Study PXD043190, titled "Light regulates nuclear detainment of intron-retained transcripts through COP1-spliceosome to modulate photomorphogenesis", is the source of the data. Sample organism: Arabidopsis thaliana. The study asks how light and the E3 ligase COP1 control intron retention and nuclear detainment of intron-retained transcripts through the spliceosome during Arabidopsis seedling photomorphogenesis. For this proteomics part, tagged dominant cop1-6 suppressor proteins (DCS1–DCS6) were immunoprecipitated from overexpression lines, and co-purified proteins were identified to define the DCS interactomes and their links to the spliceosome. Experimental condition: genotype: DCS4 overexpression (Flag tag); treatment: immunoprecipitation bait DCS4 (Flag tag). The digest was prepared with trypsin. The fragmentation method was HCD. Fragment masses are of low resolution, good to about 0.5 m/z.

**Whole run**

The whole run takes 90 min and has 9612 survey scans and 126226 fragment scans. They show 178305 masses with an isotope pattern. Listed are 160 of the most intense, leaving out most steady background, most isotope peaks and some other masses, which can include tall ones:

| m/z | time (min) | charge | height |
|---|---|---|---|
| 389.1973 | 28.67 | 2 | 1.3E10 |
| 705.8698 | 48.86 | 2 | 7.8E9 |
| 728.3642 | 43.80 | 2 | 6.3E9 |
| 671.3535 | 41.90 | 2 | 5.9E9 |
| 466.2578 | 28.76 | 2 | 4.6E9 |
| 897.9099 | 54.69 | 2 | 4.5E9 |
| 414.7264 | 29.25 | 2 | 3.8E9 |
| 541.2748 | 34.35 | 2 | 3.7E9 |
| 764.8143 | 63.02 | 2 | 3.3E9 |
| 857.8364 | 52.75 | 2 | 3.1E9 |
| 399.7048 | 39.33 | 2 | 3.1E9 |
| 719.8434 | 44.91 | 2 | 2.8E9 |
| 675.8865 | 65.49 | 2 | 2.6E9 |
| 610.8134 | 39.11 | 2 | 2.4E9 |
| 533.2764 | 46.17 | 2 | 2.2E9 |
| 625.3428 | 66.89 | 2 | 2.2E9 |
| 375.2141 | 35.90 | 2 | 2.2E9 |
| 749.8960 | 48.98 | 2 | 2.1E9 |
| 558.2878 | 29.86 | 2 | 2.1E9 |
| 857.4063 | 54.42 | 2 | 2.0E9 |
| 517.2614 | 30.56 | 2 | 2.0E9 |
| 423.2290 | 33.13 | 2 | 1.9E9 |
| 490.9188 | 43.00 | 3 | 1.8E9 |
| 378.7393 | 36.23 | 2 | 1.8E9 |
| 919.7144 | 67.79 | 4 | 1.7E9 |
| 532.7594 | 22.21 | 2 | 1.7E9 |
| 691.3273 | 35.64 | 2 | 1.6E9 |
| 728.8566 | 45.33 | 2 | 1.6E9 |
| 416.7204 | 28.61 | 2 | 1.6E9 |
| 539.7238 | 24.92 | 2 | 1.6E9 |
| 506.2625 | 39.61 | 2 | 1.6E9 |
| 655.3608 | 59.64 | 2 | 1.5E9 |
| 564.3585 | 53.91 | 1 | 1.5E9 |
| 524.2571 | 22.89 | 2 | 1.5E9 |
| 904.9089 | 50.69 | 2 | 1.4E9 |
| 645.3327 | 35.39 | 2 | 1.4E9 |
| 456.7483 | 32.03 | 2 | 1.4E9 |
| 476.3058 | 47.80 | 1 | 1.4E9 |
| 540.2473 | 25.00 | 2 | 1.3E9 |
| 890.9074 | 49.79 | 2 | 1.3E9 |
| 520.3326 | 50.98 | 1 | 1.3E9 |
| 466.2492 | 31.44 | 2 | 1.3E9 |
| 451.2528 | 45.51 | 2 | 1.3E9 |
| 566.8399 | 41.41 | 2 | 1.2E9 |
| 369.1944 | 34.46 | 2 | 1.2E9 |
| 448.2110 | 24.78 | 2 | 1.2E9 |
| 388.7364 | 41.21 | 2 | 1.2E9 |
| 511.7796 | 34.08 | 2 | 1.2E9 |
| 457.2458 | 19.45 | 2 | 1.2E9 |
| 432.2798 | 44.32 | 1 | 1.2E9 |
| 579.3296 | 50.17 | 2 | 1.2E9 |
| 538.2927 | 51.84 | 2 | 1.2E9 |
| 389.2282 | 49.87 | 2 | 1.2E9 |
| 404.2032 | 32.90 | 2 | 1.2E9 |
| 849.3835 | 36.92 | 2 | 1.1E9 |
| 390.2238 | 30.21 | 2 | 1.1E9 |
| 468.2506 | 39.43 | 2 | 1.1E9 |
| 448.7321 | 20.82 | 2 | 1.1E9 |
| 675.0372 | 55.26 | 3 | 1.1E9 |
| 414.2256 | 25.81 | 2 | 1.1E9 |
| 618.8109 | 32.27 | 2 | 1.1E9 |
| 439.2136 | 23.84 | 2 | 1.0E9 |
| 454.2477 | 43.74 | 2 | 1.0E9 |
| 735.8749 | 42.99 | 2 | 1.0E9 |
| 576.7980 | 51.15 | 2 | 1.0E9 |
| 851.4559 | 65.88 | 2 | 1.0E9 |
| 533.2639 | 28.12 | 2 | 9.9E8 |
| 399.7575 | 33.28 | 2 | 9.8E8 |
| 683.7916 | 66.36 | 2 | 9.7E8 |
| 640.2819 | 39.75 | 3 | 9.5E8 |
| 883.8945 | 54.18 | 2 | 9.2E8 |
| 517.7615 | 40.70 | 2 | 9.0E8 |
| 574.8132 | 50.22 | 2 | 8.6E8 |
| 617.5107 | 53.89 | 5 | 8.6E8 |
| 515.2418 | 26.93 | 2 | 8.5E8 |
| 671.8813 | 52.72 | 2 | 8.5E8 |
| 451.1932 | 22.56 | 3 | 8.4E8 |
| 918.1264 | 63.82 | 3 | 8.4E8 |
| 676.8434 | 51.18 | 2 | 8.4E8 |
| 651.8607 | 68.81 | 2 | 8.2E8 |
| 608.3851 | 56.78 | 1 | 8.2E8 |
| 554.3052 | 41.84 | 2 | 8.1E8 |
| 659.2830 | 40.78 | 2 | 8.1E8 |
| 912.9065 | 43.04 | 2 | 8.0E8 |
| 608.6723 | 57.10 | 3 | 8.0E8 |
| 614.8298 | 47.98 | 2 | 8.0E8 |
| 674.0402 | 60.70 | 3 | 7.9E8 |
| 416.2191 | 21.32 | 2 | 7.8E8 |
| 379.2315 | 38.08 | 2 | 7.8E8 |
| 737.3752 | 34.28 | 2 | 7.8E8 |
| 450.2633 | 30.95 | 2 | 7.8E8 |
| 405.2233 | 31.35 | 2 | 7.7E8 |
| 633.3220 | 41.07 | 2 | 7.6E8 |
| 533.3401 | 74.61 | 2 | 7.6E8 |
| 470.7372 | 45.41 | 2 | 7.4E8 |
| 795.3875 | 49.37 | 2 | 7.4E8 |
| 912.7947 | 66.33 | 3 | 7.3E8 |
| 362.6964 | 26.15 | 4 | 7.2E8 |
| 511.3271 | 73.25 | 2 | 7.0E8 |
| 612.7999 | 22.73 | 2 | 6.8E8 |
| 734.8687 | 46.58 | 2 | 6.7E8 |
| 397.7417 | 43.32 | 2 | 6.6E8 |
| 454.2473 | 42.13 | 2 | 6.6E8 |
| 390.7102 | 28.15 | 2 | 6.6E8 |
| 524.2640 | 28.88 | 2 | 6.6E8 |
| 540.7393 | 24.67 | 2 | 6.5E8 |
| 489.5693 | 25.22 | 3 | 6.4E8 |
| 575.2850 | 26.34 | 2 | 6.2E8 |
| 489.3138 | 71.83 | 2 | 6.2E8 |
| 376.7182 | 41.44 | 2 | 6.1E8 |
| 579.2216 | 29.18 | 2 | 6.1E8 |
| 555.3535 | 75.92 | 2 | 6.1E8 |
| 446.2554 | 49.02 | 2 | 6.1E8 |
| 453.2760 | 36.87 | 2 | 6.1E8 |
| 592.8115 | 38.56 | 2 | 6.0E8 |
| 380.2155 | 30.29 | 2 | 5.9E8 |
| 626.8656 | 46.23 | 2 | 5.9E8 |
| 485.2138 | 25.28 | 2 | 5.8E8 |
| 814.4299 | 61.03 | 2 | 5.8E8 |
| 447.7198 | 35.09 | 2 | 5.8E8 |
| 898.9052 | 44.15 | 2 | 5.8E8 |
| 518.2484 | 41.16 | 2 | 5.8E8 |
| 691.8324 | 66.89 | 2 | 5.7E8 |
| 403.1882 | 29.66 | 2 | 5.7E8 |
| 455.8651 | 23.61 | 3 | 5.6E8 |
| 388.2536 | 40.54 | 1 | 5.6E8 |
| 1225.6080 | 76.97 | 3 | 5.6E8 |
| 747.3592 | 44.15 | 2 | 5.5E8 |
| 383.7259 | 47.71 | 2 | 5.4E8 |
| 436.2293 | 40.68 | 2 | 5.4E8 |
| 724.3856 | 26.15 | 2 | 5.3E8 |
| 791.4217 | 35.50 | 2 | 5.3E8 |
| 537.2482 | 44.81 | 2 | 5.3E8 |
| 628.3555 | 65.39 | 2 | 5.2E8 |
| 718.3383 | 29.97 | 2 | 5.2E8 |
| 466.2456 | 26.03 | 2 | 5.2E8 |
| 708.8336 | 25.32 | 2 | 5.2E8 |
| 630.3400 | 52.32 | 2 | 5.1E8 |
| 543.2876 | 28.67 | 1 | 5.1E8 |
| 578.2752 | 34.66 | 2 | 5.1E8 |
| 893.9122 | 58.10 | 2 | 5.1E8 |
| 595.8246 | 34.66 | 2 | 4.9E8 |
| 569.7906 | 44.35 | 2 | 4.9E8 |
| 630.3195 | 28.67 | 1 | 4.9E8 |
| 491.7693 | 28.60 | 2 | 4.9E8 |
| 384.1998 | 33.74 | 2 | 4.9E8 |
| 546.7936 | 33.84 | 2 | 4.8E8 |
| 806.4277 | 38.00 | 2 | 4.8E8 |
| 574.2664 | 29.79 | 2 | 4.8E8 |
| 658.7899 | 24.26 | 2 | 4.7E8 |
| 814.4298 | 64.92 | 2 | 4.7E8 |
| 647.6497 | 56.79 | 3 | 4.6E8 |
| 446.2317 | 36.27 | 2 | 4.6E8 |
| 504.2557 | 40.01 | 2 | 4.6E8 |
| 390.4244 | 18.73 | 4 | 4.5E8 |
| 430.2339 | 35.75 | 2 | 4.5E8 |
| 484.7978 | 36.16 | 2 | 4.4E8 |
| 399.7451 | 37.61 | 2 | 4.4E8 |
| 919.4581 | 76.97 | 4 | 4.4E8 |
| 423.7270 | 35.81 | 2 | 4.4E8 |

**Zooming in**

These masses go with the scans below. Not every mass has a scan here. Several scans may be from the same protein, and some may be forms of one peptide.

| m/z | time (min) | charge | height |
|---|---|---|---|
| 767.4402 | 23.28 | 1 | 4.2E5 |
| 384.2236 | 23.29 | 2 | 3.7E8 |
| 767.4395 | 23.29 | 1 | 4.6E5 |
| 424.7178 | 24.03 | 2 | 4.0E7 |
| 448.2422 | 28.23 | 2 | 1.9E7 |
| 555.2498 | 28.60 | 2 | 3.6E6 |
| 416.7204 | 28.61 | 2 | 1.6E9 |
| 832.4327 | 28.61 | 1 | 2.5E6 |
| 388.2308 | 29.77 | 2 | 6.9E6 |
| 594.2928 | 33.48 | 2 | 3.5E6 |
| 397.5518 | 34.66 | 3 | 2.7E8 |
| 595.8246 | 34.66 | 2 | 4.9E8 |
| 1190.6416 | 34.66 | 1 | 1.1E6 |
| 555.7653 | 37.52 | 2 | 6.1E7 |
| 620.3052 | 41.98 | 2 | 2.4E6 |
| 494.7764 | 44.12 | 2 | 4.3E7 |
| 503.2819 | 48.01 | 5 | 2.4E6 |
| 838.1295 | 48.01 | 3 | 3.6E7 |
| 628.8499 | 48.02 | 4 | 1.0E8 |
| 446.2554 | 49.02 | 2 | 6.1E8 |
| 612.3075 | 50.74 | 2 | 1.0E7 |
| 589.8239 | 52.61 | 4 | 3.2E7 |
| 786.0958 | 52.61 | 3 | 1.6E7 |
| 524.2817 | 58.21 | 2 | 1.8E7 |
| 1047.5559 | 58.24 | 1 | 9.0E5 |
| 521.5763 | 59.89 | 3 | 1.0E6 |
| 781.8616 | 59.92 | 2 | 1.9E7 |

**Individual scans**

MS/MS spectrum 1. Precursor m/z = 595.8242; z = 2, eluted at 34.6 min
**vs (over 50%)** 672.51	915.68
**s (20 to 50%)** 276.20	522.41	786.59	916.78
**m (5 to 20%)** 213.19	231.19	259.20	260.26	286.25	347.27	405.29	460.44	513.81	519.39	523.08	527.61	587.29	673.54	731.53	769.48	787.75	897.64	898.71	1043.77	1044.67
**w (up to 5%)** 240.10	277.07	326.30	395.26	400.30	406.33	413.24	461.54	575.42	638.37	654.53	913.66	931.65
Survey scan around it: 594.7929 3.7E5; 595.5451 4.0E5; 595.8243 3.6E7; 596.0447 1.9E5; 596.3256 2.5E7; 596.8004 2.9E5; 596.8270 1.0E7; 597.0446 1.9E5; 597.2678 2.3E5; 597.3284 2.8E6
Top hit: FKENPDLSLK, confident, 99%
Source protein: ATP-dependent RNA helicase DEAH11, chloroplastic (At4g01020, P0CE10) (or a close relative)
Fragment matches: 259.20 b2-NH3; 260.26 y2; 276.20 b2; 347.27 y3; 405.29 b3; 406.33 b3 isotope; 460.44 y4; 461.54 y4 isotope; 519.39 b4; 522.41 y9^2; 523.08 b9^2; 575.42 y5; 654.53 y6-H2O; 672.51 y6; 673.54 y6 isotope; 731.53 b6; 769.48 y7-NH3; 786.59 y7; 787.75 y7 isotope; 897.64 y8-H2O; 898.71 y8-H2O isotope; 913.66 b8-H2O; 915.68 y8; 916.78 y8 isotope; 931.65 b8; 1043.77 y9; 1044.67 b9

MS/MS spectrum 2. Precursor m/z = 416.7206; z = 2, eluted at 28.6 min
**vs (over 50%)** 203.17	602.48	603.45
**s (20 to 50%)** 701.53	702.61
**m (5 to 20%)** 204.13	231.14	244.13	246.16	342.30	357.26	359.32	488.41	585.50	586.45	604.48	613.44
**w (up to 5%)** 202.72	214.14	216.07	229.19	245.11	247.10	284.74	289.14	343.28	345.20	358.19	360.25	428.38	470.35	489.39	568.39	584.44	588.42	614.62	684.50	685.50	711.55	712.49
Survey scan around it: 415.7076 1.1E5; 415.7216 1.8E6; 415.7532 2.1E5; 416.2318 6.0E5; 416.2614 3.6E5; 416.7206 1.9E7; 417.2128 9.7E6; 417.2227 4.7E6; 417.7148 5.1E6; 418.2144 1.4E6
Top hit: MVNELAR, confident, 98%
Source protein: ATP-dependent RNA helicase DEAH11, chloroplastic (At4g01020, P0CE10) (or a close relative)
Fragment matches: 203.17 a2; 229.19 y2-NH3; 231.14 b2; 246.16 y2; 345.20 b3; 359.32 y3; 360.25 y3 isotope; 470.35 y4-H2O; 488.41 y4; 489.39 y4 isotope; 584.44 y5-H2O; 585.50 y5-NH3; 602.48 y5; 684.50 y6-NH3; 685.50 y6-NH3 isotope; 701.53 y6

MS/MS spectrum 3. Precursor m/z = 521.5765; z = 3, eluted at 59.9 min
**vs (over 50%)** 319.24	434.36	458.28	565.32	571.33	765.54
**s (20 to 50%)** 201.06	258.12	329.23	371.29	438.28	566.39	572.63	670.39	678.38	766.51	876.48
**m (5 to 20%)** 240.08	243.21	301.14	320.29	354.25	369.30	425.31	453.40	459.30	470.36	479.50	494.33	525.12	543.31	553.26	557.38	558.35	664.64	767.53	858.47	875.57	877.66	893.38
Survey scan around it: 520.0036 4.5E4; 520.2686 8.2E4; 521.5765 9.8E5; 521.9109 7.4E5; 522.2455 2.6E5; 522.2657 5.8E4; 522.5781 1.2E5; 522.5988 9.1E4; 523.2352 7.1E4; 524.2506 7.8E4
Top hit: AEQELVQSLMDYH, confident, 99%
Source protein: ATP-dependent RNA helicase DEAH11, chloroplastic (At4g01020, P0CE10)
Fragment matches: 201.06 b2; 301.14 a3 or y2-H2O; 319.24 y2; 329.23 b3; 434.36 y3 or b8-H2O^2; 438.28 y7-H2O^2; 458.28 b4; 459.30 b4 isotope; 543.31 a5; 553.26 y9^2 or b5-H2O; 565.32 y4; 566.39 y4 isotope; 571.33 b5; 670.39 b6; 678.38 y5; 765.54 y6; 766.51 y6 isotope; 893.38 y7

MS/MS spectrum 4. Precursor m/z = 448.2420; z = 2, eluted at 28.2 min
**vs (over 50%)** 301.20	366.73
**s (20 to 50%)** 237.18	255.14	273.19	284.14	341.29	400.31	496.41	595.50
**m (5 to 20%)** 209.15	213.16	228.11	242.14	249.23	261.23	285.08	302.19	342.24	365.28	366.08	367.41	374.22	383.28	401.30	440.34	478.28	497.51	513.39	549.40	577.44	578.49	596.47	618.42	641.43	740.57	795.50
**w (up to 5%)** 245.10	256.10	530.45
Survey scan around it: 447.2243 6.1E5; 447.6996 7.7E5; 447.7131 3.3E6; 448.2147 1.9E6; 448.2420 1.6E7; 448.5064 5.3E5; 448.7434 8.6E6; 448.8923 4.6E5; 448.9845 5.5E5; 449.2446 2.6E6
Top hit: YHVIQVH, confident, 99%
Source protein: ATP-dependent RNA helicase DEAH11, chloroplastic (At4g01020, P0CE10) (or a close relative)
Fragment matches: 237.18 y2-H2O; 255.14 y2; 273.19 a2; 301.20 b2; 365.28 y3-H2O; 366.73 y6^2; 383.28 y3; 400.31 b3; 401.30 b3 isotope; 496.41 y4; 497.51 y4 isotope; 513.39 b4; 577.44 y5-H2O; 595.50 y5; 596.47 y5 isotope; 641.43 b5; 740.57 b6

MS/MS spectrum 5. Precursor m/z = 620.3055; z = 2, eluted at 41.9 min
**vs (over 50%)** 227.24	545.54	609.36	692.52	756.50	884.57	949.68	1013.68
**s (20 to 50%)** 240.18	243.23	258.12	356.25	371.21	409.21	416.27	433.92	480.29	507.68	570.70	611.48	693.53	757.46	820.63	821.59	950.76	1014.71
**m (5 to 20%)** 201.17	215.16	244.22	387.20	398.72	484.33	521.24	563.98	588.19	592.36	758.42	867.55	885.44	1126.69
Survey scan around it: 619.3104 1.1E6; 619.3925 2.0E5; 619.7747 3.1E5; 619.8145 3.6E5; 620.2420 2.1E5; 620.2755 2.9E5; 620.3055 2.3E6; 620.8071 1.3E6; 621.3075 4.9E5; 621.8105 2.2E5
Top hit: LLEQFEASM(ox)R, confident, 99%
Source protein: ATP-dependent RNA helicase DEAH11, chloroplastic (At4g01020, P0CE10) (or a close relative)
Fragment matches: 227.24 b2; 356.25 b3; 409.21 y3; 433.92 y7-H2O^2; 480.29 y4; 484.33 b4; 563.98 y9^2; 592.36 y5-NH3; 609.36 y5; 611.48 p-H2O^2; 756.50 y6; 757.46 y6 isotope; 884.57 y7; 885.44 y7 isotope; 1013.68 y8; 1014.71 y8 isotope; 1126.69 y9

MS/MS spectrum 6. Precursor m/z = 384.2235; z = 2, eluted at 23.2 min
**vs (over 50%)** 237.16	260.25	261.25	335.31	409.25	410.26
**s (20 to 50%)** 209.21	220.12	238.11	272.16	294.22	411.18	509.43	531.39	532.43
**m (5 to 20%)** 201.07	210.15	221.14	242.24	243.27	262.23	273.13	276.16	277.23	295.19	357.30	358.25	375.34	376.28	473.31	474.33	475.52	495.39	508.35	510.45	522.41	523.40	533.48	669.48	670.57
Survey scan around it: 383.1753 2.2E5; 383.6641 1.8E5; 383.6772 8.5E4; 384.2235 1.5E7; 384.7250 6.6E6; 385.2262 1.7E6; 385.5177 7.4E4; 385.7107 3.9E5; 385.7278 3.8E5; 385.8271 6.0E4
Top hit: VHGVDLK, probable, 90%
Source protein: ATP-dependent RNA helicase DEAH11, chloroplastic (At4g01020, P0CE10) (or a close relative)
Fragment matches: 209.21 a2; 237.16 b2; 242.24 y2-H2O; 260.25 y2; 276.16 b3-H2O; 277.23 b3-NH3; 294.22 b3; 357.30 y3-H2O; 358.25 y3-NH3; 474.33 y4; 508.35 b5; 531.39 y5

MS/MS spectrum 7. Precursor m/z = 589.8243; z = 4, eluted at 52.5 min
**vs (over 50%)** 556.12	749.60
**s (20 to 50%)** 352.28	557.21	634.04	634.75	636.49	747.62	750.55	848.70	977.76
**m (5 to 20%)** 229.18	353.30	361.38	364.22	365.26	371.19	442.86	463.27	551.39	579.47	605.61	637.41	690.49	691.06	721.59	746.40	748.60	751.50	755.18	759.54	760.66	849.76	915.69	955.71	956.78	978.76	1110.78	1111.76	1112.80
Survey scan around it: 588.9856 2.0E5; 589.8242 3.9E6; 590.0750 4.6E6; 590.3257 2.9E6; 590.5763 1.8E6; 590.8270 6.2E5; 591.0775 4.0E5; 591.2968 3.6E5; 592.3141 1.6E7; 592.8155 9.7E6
Top hit: TIHGGIGLVELGVPEHPVAQPVH, confident, 99%
Source protein: ATP-dependent RNA helicase DEAH11, chloroplastic (At4g01020, P0CE10)
Fragment matches: 352.28 y3 or b3; 442.86 y8^2; 463.27 y4-NH3; 551.39 y5; 556.12 y10^2; 579.47 b6; 605.61 y11^2; 634.04 y12^2; 636.49 b7; 637.41 b7 isotope; 690.49 y13^2; 721.59 a8; 747.62 y7; 748.60 y7 isotope; 749.60 b8; 750.55 b8 isotope; 755.18 y14^2; 848.70 b9; 849.76 b9 isotope; 977.76 b10; 978.76 b10 isotope; 1110.78 y10

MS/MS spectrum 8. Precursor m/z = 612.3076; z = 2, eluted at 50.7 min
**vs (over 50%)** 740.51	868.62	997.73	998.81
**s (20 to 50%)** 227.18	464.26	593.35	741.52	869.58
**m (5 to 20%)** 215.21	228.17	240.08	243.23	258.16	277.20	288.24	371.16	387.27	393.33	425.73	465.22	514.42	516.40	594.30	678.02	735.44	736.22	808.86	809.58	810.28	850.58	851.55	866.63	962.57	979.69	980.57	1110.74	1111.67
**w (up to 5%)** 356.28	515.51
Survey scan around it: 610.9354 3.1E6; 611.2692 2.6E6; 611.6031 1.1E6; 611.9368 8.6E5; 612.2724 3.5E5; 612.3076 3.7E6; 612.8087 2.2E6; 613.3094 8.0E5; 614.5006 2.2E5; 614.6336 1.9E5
Compared with scan 5, this peptide measures about 16.00 Da lighter. Recurring here: scan 5's b2 and b3. Moved by the same mass: scan 5's y3 to 393.33, y4 to 464.26, y5 to 593.35, y6 to 740.51, y7 to 868.62.
Top hit: LLEQFEASMR, confident, 99%
Source protein: ATP-dependent RNA helicase DEAH11, chloroplastic (At4g01020, P0CE10) (or a close relative)
Fragment matches: 227.18 b2; 288.24 y2-H2O or y5-H2O^2; 356.28 b3; 393.33 y3; 464.26 y4; 465.22 y4 isotope; 593.35 y5; 594.30 y5 isotope; 740.51 y6; 741.52 y6 isotope; 850.58 y7-H2O; 851.55 y7-NH3; 868.62 y7; 869.58 y7 isotope; 979.69 y8-H2O; 980.57 y8-H2O isotope; 997.73 y8; 998.81 y8 isotope; 1110.74 y9; 1111.67 y9 isotope

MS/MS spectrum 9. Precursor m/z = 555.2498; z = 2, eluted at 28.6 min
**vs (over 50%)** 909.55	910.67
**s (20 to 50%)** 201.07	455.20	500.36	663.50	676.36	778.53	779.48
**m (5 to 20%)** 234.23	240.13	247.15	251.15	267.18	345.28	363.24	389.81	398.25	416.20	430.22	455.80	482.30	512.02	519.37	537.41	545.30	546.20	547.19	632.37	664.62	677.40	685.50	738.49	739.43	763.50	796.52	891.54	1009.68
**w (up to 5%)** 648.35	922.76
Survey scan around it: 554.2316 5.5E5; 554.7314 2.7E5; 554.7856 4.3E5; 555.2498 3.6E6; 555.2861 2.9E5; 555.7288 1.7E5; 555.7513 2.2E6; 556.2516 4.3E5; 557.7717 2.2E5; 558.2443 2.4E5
Top hit: SLMDYHESK, confident, 99%
Source protein: ATP-dependent RNA helicase DEAH11, chloroplastic (At4g01020, P0CE10)
Fragment matches: 201.07 b2; 234.23 y2; 345.28 y3-H2O; 363.24 y3; 389.81 y6^2; 455.20 y7^2; 500.36 y4; 512.02 y8^2; 547.19 p-NH3^2; 663.50 y5; 664.62 y5 isotope; 778.53 y6; 779.48 y6 isotope; 891.54 y7-H2O; 909.55 y7; 910.67 y7 isotope

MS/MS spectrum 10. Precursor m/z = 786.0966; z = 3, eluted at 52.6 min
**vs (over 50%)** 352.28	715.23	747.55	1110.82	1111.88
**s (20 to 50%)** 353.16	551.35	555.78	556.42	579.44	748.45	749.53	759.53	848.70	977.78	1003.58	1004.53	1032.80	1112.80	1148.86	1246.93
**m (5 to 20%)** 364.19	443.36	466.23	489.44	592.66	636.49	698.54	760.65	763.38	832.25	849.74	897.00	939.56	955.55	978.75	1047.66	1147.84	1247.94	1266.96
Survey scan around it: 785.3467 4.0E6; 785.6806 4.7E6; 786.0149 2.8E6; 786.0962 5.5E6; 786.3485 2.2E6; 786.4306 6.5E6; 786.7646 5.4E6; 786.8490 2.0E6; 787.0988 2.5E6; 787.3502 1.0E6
The same neutral mass as scan 7, at another charge and at about the same time. Recurring here: that scan's b6, b7, b8, b9, b10, y5, y7 and y10.
Top hit: TIHGGIGLVELGVPEHPVAQPVH, confident, 99%
Source protein: ATP-dependent RNA helicase DEAH11, chloroplastic (At4g01020, P0CE10)
Fragment matches: 352.28 y3 or b3; 466.23 b5; 489.44 b10^2; 551.35 y5; 579.44 b6; 636.49 b7; 747.55 y7; 748.45 y7 isotope; 749.53 b8; 848.70 b9; 849.74 b9 isotope; 977.78 b10; 978.75 b10 isotope; 1110.82 y10; 1111.88 y10 isotope; 1147.84 b12; 1246.93 b13; 1247.94 b13 isotope

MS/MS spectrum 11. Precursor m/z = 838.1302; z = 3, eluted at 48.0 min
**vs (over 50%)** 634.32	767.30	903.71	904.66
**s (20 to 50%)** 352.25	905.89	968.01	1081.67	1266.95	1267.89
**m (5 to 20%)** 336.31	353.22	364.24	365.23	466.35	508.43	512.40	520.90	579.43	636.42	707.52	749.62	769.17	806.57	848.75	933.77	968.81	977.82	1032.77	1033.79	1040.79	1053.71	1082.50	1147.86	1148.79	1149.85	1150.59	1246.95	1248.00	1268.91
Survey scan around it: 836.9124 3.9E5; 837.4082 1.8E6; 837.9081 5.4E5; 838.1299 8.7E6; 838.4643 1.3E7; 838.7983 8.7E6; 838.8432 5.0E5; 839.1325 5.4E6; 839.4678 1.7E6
Relative to scan 7, the neutral mass is about 156.10 Da heavier. The peaks in common include scan 7's b6, b8, b9 and b10. Moved by the same mass, divided by the ion's charge: scan 7's y5 to 707.52 (y6 here), y7 to 903.71 (y8 here), y8^2 to 520.90 (y9^2 here), y10 to 1266.95 (y11 here), y10^2 to 634.32 (y11^2 here).
Top hit: TIHGGIGLVELGVPEHPVAQPVHR, confident, 99%
Source protein: ATP-dependent RNA helicase DEAH11, chloroplastic (At4g01020, P0CE10)
Fragment matches: 352.25 b3; 353.22 b3 isotope; 466.35 b5; 508.43 y4; 520.90 y9^2; 579.43 b6; 634.32 y11^2; 636.42 y5 or b7; 707.52 y6; 749.62 b8; 806.57 y7; 848.75 b9; 903.71 y8; 904.66 y8 isotope; 968.01 y18^2; 977.82 b10; 1040.79 y9; 1147.86 b12; 1148.79 b12 isotope; 1149.85 y22^2; 1246.95 b13; 1248.00 b13 isotope; 1266.95 y11; 1267.89 y11 isotope

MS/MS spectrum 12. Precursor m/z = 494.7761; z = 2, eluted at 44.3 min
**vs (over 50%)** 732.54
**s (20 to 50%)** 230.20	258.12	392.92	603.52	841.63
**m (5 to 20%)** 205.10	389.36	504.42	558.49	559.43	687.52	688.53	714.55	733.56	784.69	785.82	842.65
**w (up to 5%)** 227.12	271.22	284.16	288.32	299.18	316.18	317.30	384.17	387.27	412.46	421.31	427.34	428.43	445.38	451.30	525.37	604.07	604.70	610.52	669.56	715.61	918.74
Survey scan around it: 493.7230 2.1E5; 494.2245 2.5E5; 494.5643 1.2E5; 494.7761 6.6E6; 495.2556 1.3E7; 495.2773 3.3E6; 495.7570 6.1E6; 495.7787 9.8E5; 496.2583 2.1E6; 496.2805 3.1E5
Top hit: FGPELQGIK, confident, 99%
Source protein: ATP-dependent RNA helicase DEAH11, chloroplastic (At4g01020, P0CE10) (or a close relative)
Fragment matches: 205.10 b2; 284.16 b3-H2O; 317.30 y3; 392.92 y7^2; 421.31 y8^2; 427.34 y4-H2O; 428.43 y4-NH3; 445.38 y4; 558.49 y5; 559.43 y5 isotope; 669.56 y6-H2O; 687.52 y6; 688.53 y6 isotope; 784.69 y7; 785.82 y7 isotope; 841.63 y8; 842.65 y8 isotope

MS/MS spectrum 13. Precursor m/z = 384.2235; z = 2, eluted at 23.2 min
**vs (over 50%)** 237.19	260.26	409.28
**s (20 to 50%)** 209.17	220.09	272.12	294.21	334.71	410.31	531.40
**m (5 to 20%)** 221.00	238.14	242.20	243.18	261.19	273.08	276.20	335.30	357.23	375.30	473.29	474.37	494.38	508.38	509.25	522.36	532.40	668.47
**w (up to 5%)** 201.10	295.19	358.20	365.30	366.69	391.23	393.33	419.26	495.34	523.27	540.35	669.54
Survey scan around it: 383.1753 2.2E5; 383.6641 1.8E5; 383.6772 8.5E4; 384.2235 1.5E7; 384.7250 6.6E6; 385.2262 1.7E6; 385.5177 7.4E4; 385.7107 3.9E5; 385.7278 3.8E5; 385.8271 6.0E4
The same precursor as scan 6 and at about the same time. Recurring here: that scan's b2, b3, b5, y2, y4 and y5.
Top hit: VHGVDLK, confident, 99%
Source protein: ATP-dependent RNA helicase DEAH11, chloroplastic (At4g01020, P0CE10) (or a close relative)
Fragment matches: 209.17 a2; 237.19 b2; 242.20 y2-H2O; 260.26 y2; 276.20 b3-H2O; 294.21 b3; 334.71 y6^2; 357.23 y3-H2O; 365.30 a4; 393.33 b4; 474.37 y4; 508.38 b5; 531.40 y5; 532.40 y5 isotope; 668.47 y6; 669.54 y6 isotope

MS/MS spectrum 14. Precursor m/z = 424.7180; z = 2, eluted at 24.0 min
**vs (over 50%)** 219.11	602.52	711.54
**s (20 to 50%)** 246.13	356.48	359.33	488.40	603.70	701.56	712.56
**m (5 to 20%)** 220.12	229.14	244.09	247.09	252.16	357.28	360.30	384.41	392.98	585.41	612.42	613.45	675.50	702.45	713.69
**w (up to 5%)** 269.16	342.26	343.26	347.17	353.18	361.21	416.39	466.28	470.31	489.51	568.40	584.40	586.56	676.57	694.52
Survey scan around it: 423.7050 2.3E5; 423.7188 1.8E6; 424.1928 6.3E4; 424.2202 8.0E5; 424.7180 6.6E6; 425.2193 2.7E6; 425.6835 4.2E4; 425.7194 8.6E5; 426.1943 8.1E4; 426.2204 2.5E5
Relative to scan 2, the neutral mass is about 15.99 Da heavier. Shared peaks include that scan's y2, y3, y4, y5 and y6.
Top hit: M(ox)VNELAR, confident, 99%
Source protein: ATP-dependent RNA helicase DEAH11, chloroplastic (At4g01020, P0CE10) (or a close relative)
Fragment matches: 219.11 a2; 246.13 y2; 359.33 y3; 360.30 y3 isotope; 470.31 y4-H2O; 488.40 y4; 489.51 y4 isotope; 584.40 y5-H2O; 585.41 b5-H2O or y5-NH3; 602.52 y5; 603.70 y5 isotope; 701.56 y6; 702.45 y6 isotope

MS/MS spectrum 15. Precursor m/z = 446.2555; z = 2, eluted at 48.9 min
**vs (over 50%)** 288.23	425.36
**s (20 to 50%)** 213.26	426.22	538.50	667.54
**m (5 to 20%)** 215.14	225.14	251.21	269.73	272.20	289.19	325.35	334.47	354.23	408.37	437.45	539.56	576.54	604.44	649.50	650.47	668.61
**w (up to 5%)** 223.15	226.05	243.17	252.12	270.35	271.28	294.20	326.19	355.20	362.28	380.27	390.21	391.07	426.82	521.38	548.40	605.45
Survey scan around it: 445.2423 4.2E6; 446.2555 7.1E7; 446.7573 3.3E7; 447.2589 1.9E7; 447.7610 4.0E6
Top hit: (pyro)-QLEIHLR, confident, 99%
Source protein: ATP-dependent RNA helicase DEAH11, chloroplastic (At4g01020, P0CE10) (or a close relative)
Fragment matches: 225.14 b2; 269.73 y4^2; 271.28 y2-NH3; 288.23 y2; 325.35 y5-H2O^2; 354.23 b3; 355.20 b3 isotope; 408.37 y3-NH3; 425.36 y3; 426.22 y3 isotope; 521.38 y4-NH3; 538.50 y4; 539.56 y4 isotope; 604.44 b5; 605.45 b5 isotope; 649.50 y5-H2O; 667.54 y5; 668.61 y5 isotope

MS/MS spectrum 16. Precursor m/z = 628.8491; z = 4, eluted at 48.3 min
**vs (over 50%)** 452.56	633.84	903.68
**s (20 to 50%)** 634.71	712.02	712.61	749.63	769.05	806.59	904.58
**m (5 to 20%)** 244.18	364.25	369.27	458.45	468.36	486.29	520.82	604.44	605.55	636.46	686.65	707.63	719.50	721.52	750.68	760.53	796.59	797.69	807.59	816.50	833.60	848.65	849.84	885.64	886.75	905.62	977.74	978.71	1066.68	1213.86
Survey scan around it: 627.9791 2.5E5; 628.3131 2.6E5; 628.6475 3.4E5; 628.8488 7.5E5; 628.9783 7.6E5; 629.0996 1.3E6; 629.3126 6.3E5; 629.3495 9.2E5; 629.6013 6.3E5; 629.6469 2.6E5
The same neutral mass as scan 11, at another charge and at about the same time. The peaks in common include scan 11's b8, b9, b10, y6, y7, y8 and y11^2.
Top hit: TIHGGIGLVELGVPEHPVAQPVHR, probable, 90%
Source protein: ATP-dependent RNA helicase DEAH11, chloroplastic (At4g01020, P0CE10)
Fragment matches: 452.56 y8^2; 633.84 y11^2; 636.46 y5 or b7; 707.63 y6; 712.02 y13^2; 721.52 a8 or y21^3; 749.63 b8; 750.68 b8 isotope; 796.59 b16-H2O^2; 806.59 y7; 807.59 y7 isotope; 848.65 b9; 849.84 b9 isotope; 885.64 y8-H2O; 886.75 y8-H2O isotope; 903.68 y8; 904.58 y8 isotope; 977.74 b10; 978.71 b10 isotope

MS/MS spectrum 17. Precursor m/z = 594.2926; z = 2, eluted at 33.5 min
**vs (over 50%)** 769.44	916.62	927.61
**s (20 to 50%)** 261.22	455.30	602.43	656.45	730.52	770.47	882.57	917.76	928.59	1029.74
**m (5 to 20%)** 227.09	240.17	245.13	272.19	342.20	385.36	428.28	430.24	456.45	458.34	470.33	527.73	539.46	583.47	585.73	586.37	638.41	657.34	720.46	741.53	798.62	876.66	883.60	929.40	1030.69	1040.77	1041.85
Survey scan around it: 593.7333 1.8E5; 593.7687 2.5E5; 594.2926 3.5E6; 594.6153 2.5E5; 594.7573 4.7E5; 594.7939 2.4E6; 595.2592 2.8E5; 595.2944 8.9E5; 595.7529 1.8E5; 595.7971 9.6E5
Top hit: SALGEKPDEIE, confident, 99%
Source protein: ATP-dependent RNA helicase DEAH11, chloroplastic (At4g01020, P0CE10) (or a close relative)
Fragment matches: 261.22 y2; 272.19 b3; 458.34 b5; 586.37 b6; 602.43 y5; 730.52 y6; 798.62 b8; 916.62 y8; 917.76 y8 isotope; 927.61 b9; 928.59 b9 isotope; 1029.74 y9; 1030.69 y9 isotope; 1040.77 b10; 1041.85 b10 isotope

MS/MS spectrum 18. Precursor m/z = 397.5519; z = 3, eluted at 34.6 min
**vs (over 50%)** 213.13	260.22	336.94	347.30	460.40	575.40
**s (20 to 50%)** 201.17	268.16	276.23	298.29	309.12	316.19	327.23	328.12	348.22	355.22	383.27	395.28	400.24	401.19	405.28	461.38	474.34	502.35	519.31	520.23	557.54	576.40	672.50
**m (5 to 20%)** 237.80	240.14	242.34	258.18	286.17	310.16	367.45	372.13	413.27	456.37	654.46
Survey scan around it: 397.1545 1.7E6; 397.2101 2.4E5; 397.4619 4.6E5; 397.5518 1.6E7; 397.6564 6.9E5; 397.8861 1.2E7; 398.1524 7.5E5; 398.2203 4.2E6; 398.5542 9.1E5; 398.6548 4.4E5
The same neutral mass as scan 1, in a different charge state and at about the same time. Shared peaks include scan 1's b2, b3, b4, y2, y3, y4, y5 and y6.
Top hit: FKENPDLSLK, confident, 99%
Source protein: ATP-dependent RNA helicase DEAH11, chloroplastic (At4g01020, P0CE10) (or a close relative)
Fragment matches: 258.18 b2-H2O; 260.22 y2; 276.23 b2; 309.12 b5^2; 336.94 y6^2; 347.30 y3; 405.28 b3; 460.40 y4; 461.38 y4 isotope; 519.31 b4; 575.40 y5; 576.40 y5 isotope; 654.46 y6-H2O; 672.50 y6

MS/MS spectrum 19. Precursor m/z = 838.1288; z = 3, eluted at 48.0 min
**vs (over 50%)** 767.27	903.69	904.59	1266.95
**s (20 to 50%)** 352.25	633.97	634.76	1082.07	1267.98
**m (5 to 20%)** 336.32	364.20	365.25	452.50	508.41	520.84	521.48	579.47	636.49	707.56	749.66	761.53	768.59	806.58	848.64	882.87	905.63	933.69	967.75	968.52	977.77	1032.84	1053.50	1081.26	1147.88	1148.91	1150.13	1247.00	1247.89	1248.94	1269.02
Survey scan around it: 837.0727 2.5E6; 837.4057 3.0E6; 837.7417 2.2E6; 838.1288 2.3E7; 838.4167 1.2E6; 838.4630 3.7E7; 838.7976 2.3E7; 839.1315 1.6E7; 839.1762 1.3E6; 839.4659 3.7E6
Same neutral mass as scan 16, at another charge and at about the same time. Recurring here: that scan's b8, b9, b10, y6, y7, y8, y8^2 and y11^2.
Top hit: TIHGGIGLVELGVPEHPVAQPVHR, confident, 99%
Source protein: ATP-dependent RNA helicase DEAH11, chloroplastic (At4g01020, P0CE10)
Fragment matches: 352.25 b3; 452.50 y8^2; 508.41 y4; 520.84 y9^2; 579.47 b6; 633.97 y11^2; 636.49 y5 or b7; 707.56 y6; 749.66 b8; 768.59 y14^2; 806.58 y7; 848.64 b9; 882.87 y16^2; 903.69 y8; 904.59 y8 isotope; 967.75 y18^2; 977.77 b10; 1081.26 y21^2; 1147.88 b12; 1148.91 b12 isotope; 1247.00 b13; 1247.89 b13 isotope; 1266.95 y11; 1267.98 y11 isotope

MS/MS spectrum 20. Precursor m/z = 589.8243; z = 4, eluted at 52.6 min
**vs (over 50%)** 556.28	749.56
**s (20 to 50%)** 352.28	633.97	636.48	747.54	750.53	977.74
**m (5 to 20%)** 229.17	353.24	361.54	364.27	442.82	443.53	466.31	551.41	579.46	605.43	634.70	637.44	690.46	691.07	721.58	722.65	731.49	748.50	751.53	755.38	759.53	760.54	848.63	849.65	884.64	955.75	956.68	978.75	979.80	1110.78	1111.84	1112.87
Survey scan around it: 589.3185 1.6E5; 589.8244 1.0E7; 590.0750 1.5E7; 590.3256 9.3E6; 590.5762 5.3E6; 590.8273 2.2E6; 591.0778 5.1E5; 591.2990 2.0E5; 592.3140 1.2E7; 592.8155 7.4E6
The same precursor as scan 7 and at about the same time. Shared peaks include scan 7's y7, y8^2, y10, y10^2, y11^2, y12^2, y13^2 and y14^2.
Top hit: TIHGGIGLVELGVPEHPVAQPVH, confident, 99%
Source protein: ATP-dependent RNA helicase DEAH11, chloroplastic (At4g01020, P0CE10)
Fragment matches: 352.28 y3 or b3; 442.82 y8^2; 466.31 b5; 551.41 y5; 556.28 y10^2; 579.46 b6; 605.43 y11^2; 633.97 y12^2; 636.48 b7; 637.44 b7 isotope; 690.46 y13^2; 721.58 a8; 731.49 b8-H2O; 747.54 y7; 748.50 y7 isotope; 749.56 b8; 750.53 b8 isotope; 755.38 y14^2; 848.63 b9; 849.65 b9 isotope; 884.64 y8; 977.74 b10; 978.75 b10 isotope; 1110.78 y10; 1111.84 y10 isotope

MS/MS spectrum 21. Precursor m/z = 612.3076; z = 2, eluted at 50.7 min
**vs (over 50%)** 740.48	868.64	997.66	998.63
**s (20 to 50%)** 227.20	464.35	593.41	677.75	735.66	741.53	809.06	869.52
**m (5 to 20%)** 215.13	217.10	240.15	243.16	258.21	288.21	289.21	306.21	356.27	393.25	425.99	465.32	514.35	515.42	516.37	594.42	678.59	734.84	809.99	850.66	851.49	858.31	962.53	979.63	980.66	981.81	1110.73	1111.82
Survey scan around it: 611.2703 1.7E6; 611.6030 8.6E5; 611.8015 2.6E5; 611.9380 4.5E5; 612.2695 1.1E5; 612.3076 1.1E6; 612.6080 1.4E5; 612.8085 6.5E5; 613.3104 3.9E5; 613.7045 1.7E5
The same precursor as scan 8 and at about the same time. Shared peaks include scan 8's b3, y3, y4, y5, y6, y7, y8 and y9.
Top hit: LLEQFEASMR, confident, 99%
Source protein: ATP-dependent RNA helicase DEAH11, chloroplastic (At4g01020, P0CE10) (or a close relative)
Fragment matches: 227.20 b2; 288.21 y2-H2O or y5-H2O^2; 306.21 y2; 356.27 b3; 393.25 y3; 425.99 y7-H2O^2; 464.35 y4; 465.32 y4 isotope; 593.41 y5; 594.42 y5 isotope; 740.48 y6; 741.53 y6 isotope; 850.66 y7-H2O; 851.49 y7-NH3; 868.64 y7; 869.52 y7 isotope; 979.63 y8-H2O; 997.66 y8; 998.63 y8 isotope; 1110.73 y9

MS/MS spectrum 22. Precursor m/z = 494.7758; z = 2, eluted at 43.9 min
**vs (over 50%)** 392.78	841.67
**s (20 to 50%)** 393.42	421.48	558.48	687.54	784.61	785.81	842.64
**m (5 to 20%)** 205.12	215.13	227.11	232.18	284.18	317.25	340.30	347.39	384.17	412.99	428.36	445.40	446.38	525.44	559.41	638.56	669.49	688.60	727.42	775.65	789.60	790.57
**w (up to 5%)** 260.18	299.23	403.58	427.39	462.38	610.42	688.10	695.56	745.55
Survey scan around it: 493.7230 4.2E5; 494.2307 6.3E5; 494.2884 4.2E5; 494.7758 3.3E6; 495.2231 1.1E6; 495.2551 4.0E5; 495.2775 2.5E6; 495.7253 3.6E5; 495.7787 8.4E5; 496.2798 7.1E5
Same precursor as scan 12 and at about the same time. Shared peaks include scan 12's y3, y4, y5, y6, y7, y7^2, y8 and y8^2.
Top hit: FGPELQGIK, confident, 99%
Source protein: ATP-dependent RNA helicase DEAH11, chloroplastic (At4g01020, P0CE10) (or a close relative)
Fragment matches: 205.12 b2; 260.18 y2; 284.18 b3-H2O; 299.23 y3-H2O; 317.25 y3; 392.78 y7^2; 421.48 y8^2; 427.39 y4-H2O; 428.36 y4-NH3; 445.40 y4; 558.48 y5; 559.41 y5 isotope; 669.49 y6-H2O; 687.54 y6; 784.61 y7; 841.67 y8

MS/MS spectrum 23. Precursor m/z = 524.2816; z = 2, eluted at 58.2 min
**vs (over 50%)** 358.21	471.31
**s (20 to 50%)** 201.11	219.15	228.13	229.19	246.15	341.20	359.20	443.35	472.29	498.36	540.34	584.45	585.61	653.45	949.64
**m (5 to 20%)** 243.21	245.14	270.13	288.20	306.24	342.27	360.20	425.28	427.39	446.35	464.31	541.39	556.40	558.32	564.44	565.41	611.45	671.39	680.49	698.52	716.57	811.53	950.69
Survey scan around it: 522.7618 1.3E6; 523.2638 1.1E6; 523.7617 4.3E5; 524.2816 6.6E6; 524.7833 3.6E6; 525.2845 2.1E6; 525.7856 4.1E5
Top hit: LDELISASLS, confident, 99%
Source protein: ATP-dependent RNA helicase DEAH11, chloroplastic (At4g01020, P0CE10)
Fragment matches: 201.11 a2; 219.15 y2; 229.19 b2; 288.20 y3-H2O; 306.24 y3; 358.21 b3; 443.35 a4; 464.31 y5; 471.31 b4; 472.29 b4 isotope; 556.40 a5; 584.45 b5; 653.45 b6-H2O; 671.39 b6; 811.53 b8-H2O

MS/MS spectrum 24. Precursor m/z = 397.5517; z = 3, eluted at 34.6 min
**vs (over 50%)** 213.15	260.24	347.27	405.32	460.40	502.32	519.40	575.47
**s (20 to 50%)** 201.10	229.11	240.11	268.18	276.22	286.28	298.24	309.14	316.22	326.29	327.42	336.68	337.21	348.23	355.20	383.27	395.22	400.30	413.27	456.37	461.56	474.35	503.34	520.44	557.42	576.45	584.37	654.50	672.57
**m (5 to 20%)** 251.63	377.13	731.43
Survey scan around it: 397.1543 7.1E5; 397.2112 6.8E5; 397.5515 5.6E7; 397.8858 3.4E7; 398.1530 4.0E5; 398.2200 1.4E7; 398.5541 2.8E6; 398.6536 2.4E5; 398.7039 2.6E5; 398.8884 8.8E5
The same neutral mass as scan 1, at another charge and at about the same time. Shared peaks include that scan's b3, b4, b6, y2, y3, y4, y5 and y6.
Top hit: FKENPDLSLK, confident, 99%
Source protein: ATP-dependent RNA helicase DEAH11, chloroplastic (At4g01020, P0CE10) (or a close relative)
Fragment matches: 260.24 y2; 276.22 b2; 309.14 b5^2; 336.68 y6^2; 347.27 y3; 405.32 b3; 460.40 y4; 461.56 y4 isotope; 502.32 b4-NH3; 503.34 b4-NH3 isotope; 519.40 b4; 520.44 b4 isotope; 557.42 y5-H2O; 575.47 y5; 576.45 y5 isotope; 654.50 y6-H2O; 672.57 y6; 731.43 b6

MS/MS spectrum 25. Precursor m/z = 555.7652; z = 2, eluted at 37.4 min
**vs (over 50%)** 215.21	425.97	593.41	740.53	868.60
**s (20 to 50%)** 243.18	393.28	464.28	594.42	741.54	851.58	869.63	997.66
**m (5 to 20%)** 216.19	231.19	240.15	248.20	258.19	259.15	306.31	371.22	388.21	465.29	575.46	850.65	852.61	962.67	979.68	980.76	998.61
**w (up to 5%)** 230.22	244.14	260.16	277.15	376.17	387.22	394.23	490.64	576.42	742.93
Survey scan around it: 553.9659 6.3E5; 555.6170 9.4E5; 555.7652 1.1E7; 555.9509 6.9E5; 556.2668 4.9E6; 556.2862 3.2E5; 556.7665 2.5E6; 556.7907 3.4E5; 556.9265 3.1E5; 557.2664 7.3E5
Compared with scan 8, the neutral mass is about 113.08 Da lighter. The peaks in common include that scan's y3, y4, y5, y6, y7 and y8. Moved by the same mass: that scan's b3 to 243.18 (b2 here).
Top hit: LEQFEASMR, confident, 99%
Source protein: ATP-dependent RNA helicase DEAH11, chloroplastic (At4g01020, P0CE10) (or a close relative)
Fragment matches: 215.21 a2; 243.18 b2; 306.31 y2; 371.22 b3; 376.17 y3-NH3; 393.28 y3; 394.23 y3 isotope; 425.97 y7-H2O^2; 464.28 y4; 465.29 y4 isotope; 575.46 y5-H2O; 593.41 y5; 594.42 y5 isotope; 740.53 y6; 741.54 y6 isotope; 851.58 y7-NH3; 852.61 y7-NH3 isotope; 868.60 y7; 869.63 y7 isotope; 979.68 y8-H2O; 980.76 y8-H2O isotope; 997.66 y8; 998.61 y8 isotope

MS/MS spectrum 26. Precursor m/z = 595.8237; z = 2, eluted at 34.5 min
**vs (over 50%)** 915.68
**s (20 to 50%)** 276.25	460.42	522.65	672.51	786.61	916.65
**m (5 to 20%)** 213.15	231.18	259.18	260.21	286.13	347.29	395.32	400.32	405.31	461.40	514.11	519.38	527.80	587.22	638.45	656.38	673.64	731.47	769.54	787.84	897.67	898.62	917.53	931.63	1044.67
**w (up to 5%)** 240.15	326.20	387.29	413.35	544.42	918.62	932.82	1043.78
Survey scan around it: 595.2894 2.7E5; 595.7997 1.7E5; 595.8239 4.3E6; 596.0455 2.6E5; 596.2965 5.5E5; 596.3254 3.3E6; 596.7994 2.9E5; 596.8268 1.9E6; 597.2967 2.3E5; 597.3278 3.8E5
The same neutral mass as scan 24, at another charge and at about the same time. Recurring here: scan 24's b2, b3, b4, b6, y2, y3, y4 and y6.
Top hit: FKENPDLSLK, confident, 99%
Source protein: ATP-dependent RNA helicase DEAH11, chloroplastic (At4g01020, P0CE10) (or a close relative)
Fragment matches: 259.18 b2-NH3; 260.21 y2; 276.25 b2; 347.29 y3; 387.29 b3-H2O; 405.31 b3; 460.42 y4; 461.40 y4 isotope; 519.38 b4; 522.65 y9^2; 587.22 p-H2O^2; 672.51 y6; 673.64 y6 isotope; 731.47 b6; 769.54 y7-NH3; 786.61 y7; 897.67 y8-H2O; 898.62 y8-H2O isotope; 915.68 y8; 916.65 y8 isotope; 931.63 b8; 932.82 b8 isotope; 1043.78 y9; 1044.67 b9

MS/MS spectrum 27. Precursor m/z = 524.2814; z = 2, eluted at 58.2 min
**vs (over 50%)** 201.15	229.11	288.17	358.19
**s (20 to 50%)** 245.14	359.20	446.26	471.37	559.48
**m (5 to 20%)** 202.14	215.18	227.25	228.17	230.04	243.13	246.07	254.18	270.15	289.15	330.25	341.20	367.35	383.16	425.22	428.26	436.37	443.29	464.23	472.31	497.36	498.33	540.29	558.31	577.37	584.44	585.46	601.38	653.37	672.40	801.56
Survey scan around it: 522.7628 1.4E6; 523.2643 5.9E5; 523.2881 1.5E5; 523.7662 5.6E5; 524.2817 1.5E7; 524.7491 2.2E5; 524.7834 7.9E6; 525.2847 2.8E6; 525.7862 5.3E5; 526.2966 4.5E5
The same precursor as scan 23 and at about the same time. Shared peaks include scan 23's b2, b3, b4, b5 and y5.
Top hit: LDELISASLS, likely, 75%
Source protein: ATP-dependent RNA helicase DEAH11, chloroplastic (At4g01020, P0CE10), if the peptide is right
Fragment matches: 201.15 a2; 229.11 b2; 288.17 y3-H2O; 330.25 a3; 358.19 b3; 443.29 a4; 464.23 y5; 471.37 b4; 577.37 y6; 584.44 b5; 653.37 b6-H2O; 672.40 y7-H2O

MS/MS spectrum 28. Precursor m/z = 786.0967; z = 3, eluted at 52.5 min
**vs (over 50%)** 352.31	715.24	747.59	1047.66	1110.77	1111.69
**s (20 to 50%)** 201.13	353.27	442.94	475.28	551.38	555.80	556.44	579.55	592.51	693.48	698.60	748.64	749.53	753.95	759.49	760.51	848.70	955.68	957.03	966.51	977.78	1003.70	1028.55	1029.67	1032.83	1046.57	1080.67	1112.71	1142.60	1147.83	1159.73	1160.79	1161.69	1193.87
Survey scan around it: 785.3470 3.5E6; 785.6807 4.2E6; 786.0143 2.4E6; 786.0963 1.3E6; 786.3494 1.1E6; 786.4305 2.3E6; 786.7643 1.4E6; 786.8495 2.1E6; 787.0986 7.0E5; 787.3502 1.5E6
Same neutral mass as scan 7, at another charge and at about the same time. Shared peaks include scan 7's b6, b8, b9, b10, y5, y7, y8^2 and y10.
Top hit: TIHGGIGLVELGVPEHPVAQPVH, probable, 90%
Source protein: ATP-dependent RNA helicase DEAH11, chloroplastic (At4g01020, P0CE10)
Fragment matches: 352.31 y3 or b3; 442.94 y8^2; 551.38 y5; 579.55 b6; 747.59 y7; 748.64 y7 isotope; 749.53 b8; 848.70 b9; 977.78 b10; 1110.77 y10; 1111.69 y10 isotope; 1147.83 b12

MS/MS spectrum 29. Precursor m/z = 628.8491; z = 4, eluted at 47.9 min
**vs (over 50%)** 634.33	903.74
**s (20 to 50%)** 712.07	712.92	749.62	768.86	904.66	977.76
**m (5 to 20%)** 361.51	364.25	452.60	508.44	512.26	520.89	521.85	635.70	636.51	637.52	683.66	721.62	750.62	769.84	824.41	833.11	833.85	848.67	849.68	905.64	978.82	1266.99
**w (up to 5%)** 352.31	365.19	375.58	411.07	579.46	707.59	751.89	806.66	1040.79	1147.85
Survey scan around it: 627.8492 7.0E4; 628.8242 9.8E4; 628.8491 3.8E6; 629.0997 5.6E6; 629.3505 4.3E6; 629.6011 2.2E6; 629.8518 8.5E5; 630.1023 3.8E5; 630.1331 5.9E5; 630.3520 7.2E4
Same precursor as scan 16 and at about the same time. The peaks in common include that scan's b8, b9, b10, y6, y7, y8^2, y11^2 and y13^2.
Top hit: TIHGGIGLVELGVPEHPVAQPVHR, confident, 99%
Source protein: ATP-dependent RNA helicase DEAH11, chloroplastic (At4g01020, P0CE10)
Fragment matches: 352.31 b3; 375.58 b8^2; 452.60 y8^2; 508.44 y4; 520.89 y9^2; 579.46 b6; 634.33 y11^2; 636.51 y5 or b7; 683.66 y12^2; 707.59 y6; 712.07 y13^2; 749.62 b8; 750.62 b8 isotope; 768.86 y14^2; 806.66 y7; 833.11 y15^2; 848.67 b9; 849.68 b9 isotope; 903.74 y8 or b18^2; 977.76 b10; 978.82 b10 isotope; 1040.79 y9; 1147.85 b12; 1266.99 y11

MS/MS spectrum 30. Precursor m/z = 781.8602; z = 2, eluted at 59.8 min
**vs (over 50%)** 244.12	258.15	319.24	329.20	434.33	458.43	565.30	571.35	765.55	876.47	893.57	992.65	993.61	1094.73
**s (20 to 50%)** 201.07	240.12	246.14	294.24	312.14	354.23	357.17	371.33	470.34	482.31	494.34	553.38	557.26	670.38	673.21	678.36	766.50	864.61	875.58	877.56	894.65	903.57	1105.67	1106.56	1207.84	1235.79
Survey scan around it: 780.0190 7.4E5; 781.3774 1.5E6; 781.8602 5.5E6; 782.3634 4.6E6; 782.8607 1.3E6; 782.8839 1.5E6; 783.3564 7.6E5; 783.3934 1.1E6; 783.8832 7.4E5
The same neutral mass as scan 3, in a different charge state and at about the same time. Recurring here: that scan's b4, b5, b6, y2, y4, y5, y6 and y7.
Top hit: AEQELVQSLMDYH, confident, 99%
Source protein: ATP-dependent RNA helicase DEAH11, chloroplastic (At4g01020, P0CE10)
Fragment matches: 201.07 b2; 312.14 b3-NH3; 319.24 y2; 329.20 b3; 434.33 y3; 458.43 b4; 553.38 b5-H2O or y9^2; 565.30 y4; 571.35 b5; 670.38 b6; 678.36 y5; 765.55 y6; 766.50 y6 isotope; 875.58 y7-H2O; 893.57 y7; 894.65 y7 isotope; 992.65 y8; 993.61 y8 isotope; 1105.67 y9; 1106.56 y9 isotope

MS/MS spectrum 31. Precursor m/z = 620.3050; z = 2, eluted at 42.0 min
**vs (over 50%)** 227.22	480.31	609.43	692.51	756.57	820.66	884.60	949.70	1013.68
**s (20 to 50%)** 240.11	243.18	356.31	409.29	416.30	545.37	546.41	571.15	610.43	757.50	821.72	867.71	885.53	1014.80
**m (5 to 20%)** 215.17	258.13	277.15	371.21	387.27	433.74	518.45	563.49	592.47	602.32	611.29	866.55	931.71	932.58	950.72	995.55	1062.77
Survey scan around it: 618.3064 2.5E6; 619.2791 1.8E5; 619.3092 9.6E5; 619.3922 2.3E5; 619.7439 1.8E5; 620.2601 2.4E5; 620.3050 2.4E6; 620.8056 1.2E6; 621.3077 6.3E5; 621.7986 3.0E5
Same precursor as scan 5 and at about the same time. The peaks in common include that scan's b2, b3, y3, y4, y5, y6, y7 and y8.
Top hit: LLEQFEASM(ox)R, confident, 99%
Source protein: ATP-dependent RNA helicase DEAH11, chloroplastic (At4g01020, P0CE10) (or a close relative)
Fragment matches: 227.22 b2; 356.31 b3; 409.29 y3; 480.31 y4; 609.43 y5; 610.43 y5 isotope; 756.57 y6; 757.50 y6 isotope; 866.55 y7-H2O; 884.60 y7; 885.53 y7 isotope; 995.55 y8-H2O; 1013.68 y8; 1014.80 y8 isotope

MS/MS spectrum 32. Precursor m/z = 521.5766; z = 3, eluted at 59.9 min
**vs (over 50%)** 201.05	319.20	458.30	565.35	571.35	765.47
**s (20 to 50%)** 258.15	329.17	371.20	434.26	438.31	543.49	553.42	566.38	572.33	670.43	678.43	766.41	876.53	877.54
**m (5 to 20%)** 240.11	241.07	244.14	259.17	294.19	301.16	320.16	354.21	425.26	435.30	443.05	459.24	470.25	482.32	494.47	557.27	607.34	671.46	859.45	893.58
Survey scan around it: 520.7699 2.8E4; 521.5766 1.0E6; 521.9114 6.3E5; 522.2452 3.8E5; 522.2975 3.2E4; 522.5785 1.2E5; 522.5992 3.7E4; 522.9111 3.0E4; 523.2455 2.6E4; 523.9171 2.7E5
Same precursor as scan 3 and at about the same time. The peaks in common include that scan's b3, b4, b5, b6, y2, y5, y6 and y7.
Top hit: AEQELVQSLMDYH, confident, 99%
Source protein: ATP-dependent RNA helicase DEAH11, chloroplastic (At4g01020, P0CE10)
Fragment matches: 201.05 b2; 301.16 a3 or y2-H2O; 319.20 y2; 329.17 b3; 434.26 y3; 435.30 y3 isotope; 438.31 y7-H2O^2; 458.30 b4; 459.24 b4 isotope; 553.42 y9^2 or b5-H2O; 565.35 y4 or b10^2; 571.35 b5; 572.33 b5 isotope; 670.43 b6; 678.43 y5; 765.47 y6; 766.41 y6 isotope; 893.58 y7

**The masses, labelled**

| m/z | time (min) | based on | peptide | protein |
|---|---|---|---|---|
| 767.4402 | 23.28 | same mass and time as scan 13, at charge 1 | VHGVDLK | At4g01020 (or a close relative) |
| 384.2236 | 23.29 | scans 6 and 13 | VHGVDLK | At4g01020 (or a close relative) |
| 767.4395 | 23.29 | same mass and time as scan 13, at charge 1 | VHGVDLK | At4g01020 (or a close relative) |
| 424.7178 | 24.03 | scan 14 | M(ox)VNELAR | At4g01020 (or a close relative) |
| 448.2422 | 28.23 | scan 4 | YHVIQVH | At4g01020 (or a close relative) |
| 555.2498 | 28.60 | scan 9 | SLMDYHESK | At4g01020 |
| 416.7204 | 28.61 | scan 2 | MVNELAR | At4g01020 (or a close relative) |
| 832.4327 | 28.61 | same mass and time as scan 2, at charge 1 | MVNELAR | At4g01020 (or a close relative) |
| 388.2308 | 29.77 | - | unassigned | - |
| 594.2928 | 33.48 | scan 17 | SALGEKPDEIE | At4g01020 (or a close relative) |
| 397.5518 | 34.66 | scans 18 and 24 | FKENPDLSLK | At4g01020 (or a close relative) |
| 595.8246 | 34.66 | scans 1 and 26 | FKENPDLSLK | At4g01020 (or a close relative) |
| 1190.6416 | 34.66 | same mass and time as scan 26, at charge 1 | FKENPDLSLK | At4g01020 (or a close relative) |
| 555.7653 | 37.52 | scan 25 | LEQFEASMR | At4g01020 (or a close relative) |
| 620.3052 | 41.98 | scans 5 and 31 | LLEQFEASM(ox)R | At4g01020 (or a close relative) |
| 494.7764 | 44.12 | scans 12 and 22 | FGPELQGIK | At4g01020 (or a close relative) |
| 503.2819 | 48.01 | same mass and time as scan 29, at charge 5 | TIHGGIGLVELGVPEHPVAQPVHR | At4g01020 |
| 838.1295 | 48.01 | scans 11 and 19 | TIHGGIGLVELGVPEHPVAQPVHR | At4g01020 |
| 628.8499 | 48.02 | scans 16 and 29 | TIHGGIGLVELGVPEHPVAQPVHR | At4g01020 |
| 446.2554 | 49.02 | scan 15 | (pyro)-QLEIHLR | At4g01020 (or a close relative) |
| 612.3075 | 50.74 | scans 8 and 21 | LLEQFEASMR | At4g01020 (or a close relative) |
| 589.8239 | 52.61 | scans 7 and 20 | TIHGGIGLVELGVPEHPVAQPVH | At4g01020 |
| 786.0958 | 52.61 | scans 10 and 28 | TIHGGIGLVELGVPEHPVAQPVH | At4g01020 |
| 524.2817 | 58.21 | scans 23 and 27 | LDELISASLS | At4g01020 |
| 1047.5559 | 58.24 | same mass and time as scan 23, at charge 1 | LDELISASLS | At4g01020 |
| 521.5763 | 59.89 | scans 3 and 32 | AEQELVQSLMDYH | At4g01020 |
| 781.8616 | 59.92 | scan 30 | AEQELVQSLMDYH | At4g01020 |

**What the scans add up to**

- Scans 1, 2, 3, 4, 5, 6, 7, 8, 9, 10, 11, 12, 13, 14, 15, 16, 17, 18, 19, 20, 21, 22, 23, 24, 25, 26, 28, 29, 30, 31 and 32: 14 peptides of ATP-dependent RNA helicase DEAH11, chloroplastic (At4g01020, P0CE10). These scans cover residues 1461-1483, 1499-1507, 1510-1516, 1521-1527, 1539-1545, 1548-1558, 1586-1595, 1627-1636, 1699-1708 and 1763-1786 of its 1787 residues. 9 of the peptides could also come from a close relative. Scan 27 may belong here too.